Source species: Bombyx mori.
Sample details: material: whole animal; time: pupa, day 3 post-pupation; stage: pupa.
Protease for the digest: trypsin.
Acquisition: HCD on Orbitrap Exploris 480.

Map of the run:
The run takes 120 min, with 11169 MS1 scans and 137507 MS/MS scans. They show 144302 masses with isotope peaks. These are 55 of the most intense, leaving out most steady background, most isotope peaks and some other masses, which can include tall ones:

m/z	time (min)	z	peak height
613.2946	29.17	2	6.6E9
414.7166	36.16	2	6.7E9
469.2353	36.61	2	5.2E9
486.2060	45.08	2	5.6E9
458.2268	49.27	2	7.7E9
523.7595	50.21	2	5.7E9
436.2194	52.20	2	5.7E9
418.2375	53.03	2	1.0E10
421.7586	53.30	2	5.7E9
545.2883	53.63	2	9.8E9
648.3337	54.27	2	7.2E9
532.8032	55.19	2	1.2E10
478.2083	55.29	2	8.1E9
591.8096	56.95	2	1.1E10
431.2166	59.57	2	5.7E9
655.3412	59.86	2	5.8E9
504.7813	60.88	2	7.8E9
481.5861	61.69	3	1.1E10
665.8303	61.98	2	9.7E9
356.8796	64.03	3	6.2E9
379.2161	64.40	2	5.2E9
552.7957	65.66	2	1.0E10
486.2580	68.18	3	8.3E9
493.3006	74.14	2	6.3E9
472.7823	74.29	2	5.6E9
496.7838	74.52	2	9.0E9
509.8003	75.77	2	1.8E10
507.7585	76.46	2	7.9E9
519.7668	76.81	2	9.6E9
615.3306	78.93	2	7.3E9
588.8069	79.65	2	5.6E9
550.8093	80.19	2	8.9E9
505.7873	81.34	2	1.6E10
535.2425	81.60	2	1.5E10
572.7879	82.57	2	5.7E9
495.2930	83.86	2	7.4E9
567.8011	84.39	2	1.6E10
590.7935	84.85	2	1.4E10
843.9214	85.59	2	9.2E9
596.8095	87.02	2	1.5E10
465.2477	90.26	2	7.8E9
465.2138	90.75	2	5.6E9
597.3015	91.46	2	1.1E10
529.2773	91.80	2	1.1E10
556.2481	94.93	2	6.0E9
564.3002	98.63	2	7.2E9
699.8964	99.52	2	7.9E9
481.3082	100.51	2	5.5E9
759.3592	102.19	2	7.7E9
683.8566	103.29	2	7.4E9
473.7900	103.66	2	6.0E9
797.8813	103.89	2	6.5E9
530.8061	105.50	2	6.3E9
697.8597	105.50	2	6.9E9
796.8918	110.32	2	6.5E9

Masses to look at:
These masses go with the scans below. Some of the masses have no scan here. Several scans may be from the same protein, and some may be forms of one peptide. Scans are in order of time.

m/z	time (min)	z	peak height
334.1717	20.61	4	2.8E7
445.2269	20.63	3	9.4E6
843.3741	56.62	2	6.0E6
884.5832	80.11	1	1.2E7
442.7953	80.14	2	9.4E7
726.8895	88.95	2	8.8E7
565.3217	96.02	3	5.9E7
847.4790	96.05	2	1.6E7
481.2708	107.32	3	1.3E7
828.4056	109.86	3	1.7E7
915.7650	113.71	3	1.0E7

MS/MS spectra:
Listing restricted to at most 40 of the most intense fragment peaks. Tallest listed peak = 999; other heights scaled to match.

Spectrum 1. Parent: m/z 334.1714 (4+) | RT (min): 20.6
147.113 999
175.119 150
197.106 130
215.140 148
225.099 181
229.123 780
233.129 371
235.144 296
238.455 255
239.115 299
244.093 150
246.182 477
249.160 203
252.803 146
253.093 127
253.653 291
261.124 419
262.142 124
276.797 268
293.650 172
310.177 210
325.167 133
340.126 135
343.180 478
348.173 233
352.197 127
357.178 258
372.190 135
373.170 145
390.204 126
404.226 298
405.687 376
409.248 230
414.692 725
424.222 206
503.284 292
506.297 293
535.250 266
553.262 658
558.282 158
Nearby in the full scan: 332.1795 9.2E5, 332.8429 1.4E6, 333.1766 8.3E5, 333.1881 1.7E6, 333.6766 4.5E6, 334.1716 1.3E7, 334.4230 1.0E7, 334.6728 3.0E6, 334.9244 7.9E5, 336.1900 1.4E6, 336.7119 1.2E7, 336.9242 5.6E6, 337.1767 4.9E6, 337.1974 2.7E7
Peaks accounted for: 147.113 -> y1+, 246.182 -> y2+, 409.248 -> y3+, 506.297 -> y4+, 253.653 -> y4++, 239.115 -> b2+, 352.197 -> b3+, 357.178 -> b6++, 238.455 -> b6+++, 414.692 -> b7++, 276.797 -> b7+++, 558.282 -> b5-H2O+, 348.173 -> b6-H2O++, 405.687 -> b7-H2O++, 197.106 -> int(HS-CO), 215.140 -> int(TL), 225.099 -> int(HS), 233.129 -> int(PY-CO), 253.093 -> int(HD), 261.124 -> int(PY), 340.126 -> int(SHD)
ID: HTLHSHDPYVK (0.99)
Source protein: Glutathione transferase o1 (732973, Q1HPV9)

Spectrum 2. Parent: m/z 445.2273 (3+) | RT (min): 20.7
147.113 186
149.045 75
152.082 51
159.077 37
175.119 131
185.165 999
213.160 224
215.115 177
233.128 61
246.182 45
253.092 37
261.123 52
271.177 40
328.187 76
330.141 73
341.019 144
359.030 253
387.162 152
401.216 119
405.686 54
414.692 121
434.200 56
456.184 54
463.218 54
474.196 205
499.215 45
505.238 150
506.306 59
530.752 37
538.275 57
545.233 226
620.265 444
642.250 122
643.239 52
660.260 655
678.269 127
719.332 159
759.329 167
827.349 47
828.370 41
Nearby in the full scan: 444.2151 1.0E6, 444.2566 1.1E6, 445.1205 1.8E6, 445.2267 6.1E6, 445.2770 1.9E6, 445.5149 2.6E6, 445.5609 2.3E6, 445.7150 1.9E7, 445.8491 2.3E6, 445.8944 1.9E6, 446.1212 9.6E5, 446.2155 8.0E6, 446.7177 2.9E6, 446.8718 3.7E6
The same neutral mass as scan 1, in a different charge state and at about the same time. Recurring here: that scan's b7++, y1+ and y2+.
Peaks accounted for: 147.113 -> y1+, 246.182 -> y2+, 828.370 -> b7+, 414.692 -> b7++, 463.218 -> b8++, 405.686 -> b7-H2O++
ID: HTLHSHDPYVK (0.90)
Source protein: Glutathione transferase o1 (732973, Q1HPV9)

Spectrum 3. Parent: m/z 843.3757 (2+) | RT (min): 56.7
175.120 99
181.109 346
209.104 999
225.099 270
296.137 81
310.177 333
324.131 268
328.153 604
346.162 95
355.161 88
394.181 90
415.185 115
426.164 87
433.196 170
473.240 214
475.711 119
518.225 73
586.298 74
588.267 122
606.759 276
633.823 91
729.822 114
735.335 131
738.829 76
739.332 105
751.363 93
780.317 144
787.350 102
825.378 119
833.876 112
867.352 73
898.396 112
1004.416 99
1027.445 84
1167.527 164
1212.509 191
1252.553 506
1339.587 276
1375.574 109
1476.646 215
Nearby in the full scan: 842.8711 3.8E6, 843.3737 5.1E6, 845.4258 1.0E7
Peaks accounted for: 310.177 -> y2+, 473.240 -> y3+, 588.267 -> y4+, 735.335 -> y5+, 898.396 -> y6+, 1027.445 -> y7+, 1252.553 -> y9+, 1339.587 -> y10+, 1476.646 -> y11+, 738.829 -> y11++, 209.104 -> b2+, 346.162 -> b3+, 433.196 -> b4+, 787.350 -> b7+, 394.181 -> b7++, 475.711 -> b8++, 1212.509 -> b10+, 606.759 -> b10++, 1375.574 -> b11+, 729.822 -> y11-H2O++, 328.153 -> b3-H2O+, 415.185 -> b4-H2O+, 181.109 -> a2+, 833.876 -> parent-H2O++, 225.099 -> int(HS), 296.137 -> int(AHS), 355.161 -> int(PQE), 426.164 -> int(YFD), 518.225 -> int(PQEY), 780.317 -> int(PQEYFD), 739.332 -> y11++ M+1
ID: HAHSPQEYFDYYK isolated at M+1 (0.99)
Source protein: Glutathione transferase o1 (732973, Q1HPV9)

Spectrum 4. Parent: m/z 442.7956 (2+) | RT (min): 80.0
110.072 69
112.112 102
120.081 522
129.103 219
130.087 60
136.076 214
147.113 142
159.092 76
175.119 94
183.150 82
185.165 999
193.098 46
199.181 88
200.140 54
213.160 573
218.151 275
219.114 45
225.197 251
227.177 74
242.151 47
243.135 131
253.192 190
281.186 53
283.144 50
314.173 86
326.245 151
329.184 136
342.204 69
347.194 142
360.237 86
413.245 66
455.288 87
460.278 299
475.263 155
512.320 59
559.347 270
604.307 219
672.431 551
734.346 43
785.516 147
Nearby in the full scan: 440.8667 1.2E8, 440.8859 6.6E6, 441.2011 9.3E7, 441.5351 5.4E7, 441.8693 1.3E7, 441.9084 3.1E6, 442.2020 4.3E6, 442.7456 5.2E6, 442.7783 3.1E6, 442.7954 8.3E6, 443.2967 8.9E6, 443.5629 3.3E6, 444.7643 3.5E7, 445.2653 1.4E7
Peaks accounted for: 147.113 -> y1+, 218.151 -> y2+, 347.194 -> y3+, 460.278 -> y4+, 559.347 -> y5+, 672.431 -> y6+, 785.516 -> y7+, 213.160 -> b2+, 326.245 -> b3+, 129.103 -> y1-H2O+, 130.087 -> y1-NH3+, 200.140 -> y2-H2O+, 329.184 -> y3-H2O+, 185.165 -> a2+, 199.181 -> int(LL-CO), 227.177 -> int(LL), 243.135 -> int(LE), 314.173 -> int(LEA), 342.204 -> int(VLE), 455.288 -> int(LVLE)
ID: VLLVLEAK (0.99)
Source protein: Glutathione transferase o1 (732973, Q1HPV9)

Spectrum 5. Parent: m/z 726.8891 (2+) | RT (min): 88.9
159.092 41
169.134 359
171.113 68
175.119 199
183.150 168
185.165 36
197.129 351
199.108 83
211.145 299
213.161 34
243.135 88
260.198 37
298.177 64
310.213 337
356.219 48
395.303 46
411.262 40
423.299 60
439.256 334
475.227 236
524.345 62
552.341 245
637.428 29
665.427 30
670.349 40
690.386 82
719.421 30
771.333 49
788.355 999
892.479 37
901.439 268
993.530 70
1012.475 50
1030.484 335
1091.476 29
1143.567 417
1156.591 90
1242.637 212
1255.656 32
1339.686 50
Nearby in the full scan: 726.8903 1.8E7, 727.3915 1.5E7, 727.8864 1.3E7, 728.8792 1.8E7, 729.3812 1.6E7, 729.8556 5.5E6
Peaks accounted for: 175.119 -> y1+, 475.227 -> y4+, 788.355 -> y7+, 901.439 -> y8+, 1030.484 -> y9+, 1143.567 -> y10+, 1242.637 -> y11+, 1339.686 -> y12+, 670.349 -> y12++, 211.145 -> b2+, 310.213 -> b3+, 423.299 -> b4+, 552.341 -> b5+, 665.427 -> b6+, 771.333 -> y7-NH3+, 1012.475 -> y9-H2O+, 183.150 -> a2+, 395.303 -> a4+, 524.345 -> a5+, 637.428 -> a6+, 169.134 -> int(PV-CO), 171.113 -> int(PT-CO), 185.165 -> int(VL-CO), 197.129 -> int(PV), 199.108 -> int(PT), 213.161 -> int(VL), 243.135 -> int(LE), 356.219 -> int(LEI), 439.256 -> int(PVLE)
ID: IPVLEIPTDQGDR (0.99)
Source protein: Glutathione transferase o1 (732973, Q1HPV9)

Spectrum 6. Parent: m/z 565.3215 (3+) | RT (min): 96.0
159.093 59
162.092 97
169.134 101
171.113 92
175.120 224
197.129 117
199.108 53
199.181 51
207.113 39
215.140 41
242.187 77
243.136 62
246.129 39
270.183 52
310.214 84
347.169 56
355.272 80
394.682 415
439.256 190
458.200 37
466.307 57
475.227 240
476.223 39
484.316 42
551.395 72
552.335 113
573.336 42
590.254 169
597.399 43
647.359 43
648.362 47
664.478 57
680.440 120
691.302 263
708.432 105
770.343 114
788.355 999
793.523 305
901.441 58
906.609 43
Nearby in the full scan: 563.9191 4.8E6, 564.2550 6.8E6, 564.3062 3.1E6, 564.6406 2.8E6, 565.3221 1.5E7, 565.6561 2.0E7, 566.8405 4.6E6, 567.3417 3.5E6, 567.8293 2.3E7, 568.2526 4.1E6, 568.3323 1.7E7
Compared with scan 5, this peptide measures about 241.18 Da heavier. Shared peaks include scan 5's y1+, y4+, y7+ and y8+. Moved by the same mass: scan 5's b3+ to 551.395 (b5+ here), b4+ to 664.478 (b6+ here), b5+ to 793.523 (b7+ here), b6+ to 906.609 (b8+ here).
Peaks accounted for: 175.120 -> y1+, 347.169 -> y3+, 475.227 -> y4+, 590.254 -> y5+, 691.302 -> y6+, 788.355 -> y7+, 394.682 -> y7++, 901.441 -> y8+, 242.187 -> b2+, 355.272 -> b3+, 551.395 -> b5+, 664.478 -> b6+, 793.523 -> b7+, 906.609 -> b8+, 458.200 -> y4-NH3+, 770.343 -> y7-H2O+, 169.134 -> b3-H2O++, 171.113 -> int(PT-CO), 197.129 -> int(PV), 199.108 -> int(PT), 215.140 -> int(LE-CO), 243.136 -> int(LE), 310.214 -> int(IPV), 439.256 -> int(PVLE)
ID: LKIPVLEIPTDQGDR (0.99)
Source protein: Glutathione transferase o1 (732973, Q1HPV9)

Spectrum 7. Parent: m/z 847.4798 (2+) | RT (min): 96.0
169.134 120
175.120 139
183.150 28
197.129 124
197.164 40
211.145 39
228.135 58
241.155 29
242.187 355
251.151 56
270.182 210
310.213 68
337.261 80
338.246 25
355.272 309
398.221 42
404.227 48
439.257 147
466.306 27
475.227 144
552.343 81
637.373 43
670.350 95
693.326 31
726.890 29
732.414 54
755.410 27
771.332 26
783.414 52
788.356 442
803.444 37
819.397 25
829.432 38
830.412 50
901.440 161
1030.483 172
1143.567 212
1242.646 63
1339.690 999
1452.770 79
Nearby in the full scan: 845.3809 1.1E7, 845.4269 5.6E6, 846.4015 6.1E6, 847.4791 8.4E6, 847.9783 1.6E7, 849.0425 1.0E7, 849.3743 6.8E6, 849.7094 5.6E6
The same neutral mass as scan 6, at another charge and at about the same time. The peaks in common include scan 6's b2+, b3+, y1+, y4+, y7+ and y8+.
Peaks accounted for: 175.120 -> y1+, 475.227 -> y4+, 788.356 -> y7+, 901.440 -> y8+, 1030.483 -> y9+, 1143.567 -> y10+, 1242.646 -> y11+, 1339.690 -> y12+, 670.350 -> y12++, 1452.770 -> y13+, 726.890 -> y13++, 242.187 -> b2+, 355.272 -> b3+, 771.332 -> y7-NH3+, 337.261 -> b3-H2O+, 338.246 -> b3-NH3+, 169.134 -> int(PV-CO), 183.150 -> int(IP-CO), 197.129 -> int(PV), 211.145 -> int(IP), 310.213 -> int(IPV), 439.257 -> int(PVLE), 552.343 -> int(PVLEI)
ID: LKIPVLEIPTDQGDR (0.99)
Source protein: Glutathione transferase o1 (732973, Q1HPV9)

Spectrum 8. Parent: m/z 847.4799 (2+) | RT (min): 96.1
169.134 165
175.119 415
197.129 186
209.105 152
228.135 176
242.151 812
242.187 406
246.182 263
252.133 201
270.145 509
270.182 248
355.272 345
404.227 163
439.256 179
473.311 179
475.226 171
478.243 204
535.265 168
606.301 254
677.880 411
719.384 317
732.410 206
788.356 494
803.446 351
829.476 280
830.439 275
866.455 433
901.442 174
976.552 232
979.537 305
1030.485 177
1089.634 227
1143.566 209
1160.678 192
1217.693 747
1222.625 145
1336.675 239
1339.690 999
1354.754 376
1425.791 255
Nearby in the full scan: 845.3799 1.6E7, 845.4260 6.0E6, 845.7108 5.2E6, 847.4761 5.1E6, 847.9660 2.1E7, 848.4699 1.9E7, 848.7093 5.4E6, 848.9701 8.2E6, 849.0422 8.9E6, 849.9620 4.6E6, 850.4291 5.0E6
Same precursor as scan 7 and at about the same time. Recurring here: that scan's b3+, y1+, y4+, y7+, y8+, y9+, y10+ and y12+.
Peaks accounted for: 175.119 -> y1+, 475.226 -> y4+, 788.356 -> y7+, 901.442 -> y8+, 1030.485 -> y9+, 1143.566 -> y10+, 1339.690 -> y12+, 242.187 -> b2+, 355.272 -> b3+, 439.256 -> int(PVLE)
ID: LKIPVLEIPTDQGDR (0.99)
Source protein: Glutathione transferase o1 (732973, Q1HPV9)

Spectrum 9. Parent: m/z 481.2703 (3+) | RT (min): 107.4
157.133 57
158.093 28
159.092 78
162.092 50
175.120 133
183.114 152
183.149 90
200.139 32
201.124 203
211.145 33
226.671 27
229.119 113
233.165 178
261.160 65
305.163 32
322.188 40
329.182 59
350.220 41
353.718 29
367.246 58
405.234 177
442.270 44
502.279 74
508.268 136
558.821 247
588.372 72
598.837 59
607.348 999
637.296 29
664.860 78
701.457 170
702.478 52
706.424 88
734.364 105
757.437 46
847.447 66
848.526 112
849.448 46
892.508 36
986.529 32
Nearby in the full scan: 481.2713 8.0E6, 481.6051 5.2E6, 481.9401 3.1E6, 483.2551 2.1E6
Peaks accounted for: 175.120 -> y1+, 322.188 -> y2+, 508.268 -> y3+, 734.364 -> y5+, 847.447 -> y6+, 502.279 -> y7++, 558.821 -> y8++, 607.348 -> y9++, 405.234 -> y9+++, 664.860 -> y10++, 229.119 -> b2+, 158.093 -> y1-NH3+, 305.163 -> y2-NH3+, 986.529 -> y7-NH3+, 598.837 -> y9-NH3++, 201.124 -> a2+, 183.149 -> int(PL-CO), 211.145 -> int(PL), 367.246 -> int(PLR), 706.424 -> int(PLRLPE), 159.092 -> imm. W
ID: LDPLRLPEWFR (0.99)
Source protein: Glutathione transferase o1 (732973, Q1HPV9)

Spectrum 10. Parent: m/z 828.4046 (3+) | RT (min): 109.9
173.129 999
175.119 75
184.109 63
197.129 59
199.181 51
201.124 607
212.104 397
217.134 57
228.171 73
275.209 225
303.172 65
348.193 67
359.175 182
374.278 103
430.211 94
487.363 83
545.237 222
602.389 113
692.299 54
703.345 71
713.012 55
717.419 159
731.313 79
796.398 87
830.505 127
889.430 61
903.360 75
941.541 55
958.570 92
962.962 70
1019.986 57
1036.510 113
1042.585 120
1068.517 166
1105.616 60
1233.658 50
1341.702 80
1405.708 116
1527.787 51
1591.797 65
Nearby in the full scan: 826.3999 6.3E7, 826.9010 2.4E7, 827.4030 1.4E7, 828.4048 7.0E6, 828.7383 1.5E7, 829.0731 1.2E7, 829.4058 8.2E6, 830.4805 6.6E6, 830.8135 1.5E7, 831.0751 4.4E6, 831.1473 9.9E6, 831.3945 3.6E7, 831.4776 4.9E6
Peaks accounted for: 275.209 -> y2+, 374.278 -> y3+, 487.363 -> y4+, 602.389 -> y5+, 717.419 -> y6+, 830.505 -> y7+, 958.570 -> y8+, 1233.658 -> y10+, 1405.708 -> y12+, 1591.797 -> y13+, 796.398 -> y13++, 889.430 -> y15++, 962.962 -> y16++, 1019.986 -> y17++, 1068.517 -> y18++, 201.124 -> b2+, 348.193 -> b3+, 941.541 -> y8-NH3+, 1341.702 -> y12-CH4SO+, 1527.787 -> y13-CH4SO+, 1036.510 -> y18-CH4SO++, 173.129 -> a2+, 184.109 -> int(PN-CO), 212.104 -> int(PN), 228.171 -> int(VK), 359.175 -> int(FPN), 430.211 -> int(PNFA), 545.237 -> int(PNFAD)
ID: SLFPNFADWGDQM[Oxidation]QLDDIVKK (0.99)
Source protein: Glutathione transferase o1 (732973, Q1HPV9)

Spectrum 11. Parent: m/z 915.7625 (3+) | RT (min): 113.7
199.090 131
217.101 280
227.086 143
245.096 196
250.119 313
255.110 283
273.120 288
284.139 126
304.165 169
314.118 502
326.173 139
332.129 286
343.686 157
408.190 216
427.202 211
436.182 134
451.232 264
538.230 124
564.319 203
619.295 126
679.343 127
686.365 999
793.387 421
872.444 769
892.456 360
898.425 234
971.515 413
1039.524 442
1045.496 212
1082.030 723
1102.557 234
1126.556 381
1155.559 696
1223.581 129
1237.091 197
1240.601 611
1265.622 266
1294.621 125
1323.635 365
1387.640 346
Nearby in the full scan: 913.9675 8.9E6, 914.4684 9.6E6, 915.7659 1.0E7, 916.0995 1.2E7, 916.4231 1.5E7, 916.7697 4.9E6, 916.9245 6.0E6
Peaks accounted for: 304.165 -> y2+, 686.365 -> y5+, 343.686 -> y5++, 872.444 -> y6+, 971.515 -> y7+, 1102.557 -> y8+, 1265.622 -> y9+, 1082.030 -> y18++, 1155.559 -> y19++, 1237.091 -> y20++, 273.120 -> b3+, 436.182 -> b4+, 255.110 -> b3-H2O+, 408.190 -> a4+, 284.139 -> int(WP)
ID: GTNYFGGNRPGMLDYMVWPWVER (0.90)
Source protein: Glutathione transferase o1 (732973, Q1HPV9)

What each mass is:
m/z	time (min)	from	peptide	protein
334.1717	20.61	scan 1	HTLHSHDPYVK	Glutathione transferase o1 (Q1HPV9)
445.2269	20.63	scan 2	HTLHSHDPYVK	Glutathione transferase o1 (Q1HPV9)
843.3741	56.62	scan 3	HAHSPQEYFDYYK isolated at M+1	Glutathione transferase o1 (Q1HPV9)
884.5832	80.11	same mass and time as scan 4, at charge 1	VLLVLEAK	Glutathione transferase o1 (Q1HPV9)
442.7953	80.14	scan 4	VLLVLEAK	Glutathione transferase o1 (Q1HPV9)
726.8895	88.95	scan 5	IPVLEIPTDQGDR	Glutathione transferase o1 (Q1HPV9)
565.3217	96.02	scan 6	LKIPVLEIPTDQGDR	Glutathione transferase o1 (Q1HPV9)
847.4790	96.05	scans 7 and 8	LKIPVLEIPTDQGDR	Glutathione transferase o1 (Q1HPV9)
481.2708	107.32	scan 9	LDPLRLPEWFR	Glutathione transferase o1 (Q1HPV9)
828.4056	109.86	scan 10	SLFPNFADWGDQM[Oxidation]QLDDIVKK	Glutathione transferase o1 (Q1HPV9)
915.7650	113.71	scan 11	GTNYFGGNRPGMLDYMVWPWVER	Glutathione transferase o1 (Q1HPV9)

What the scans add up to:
- Scans 1, 2, 3, 4, 5, 6, 7, 8, 9, 10 and 11: 8 peptides of Glutathione transferase o1 (732973, Q1HPV9). These scans cover residues 35-42, 51-61, 67-81, 100-110, 157-179 and 196-229 of its 240 residues.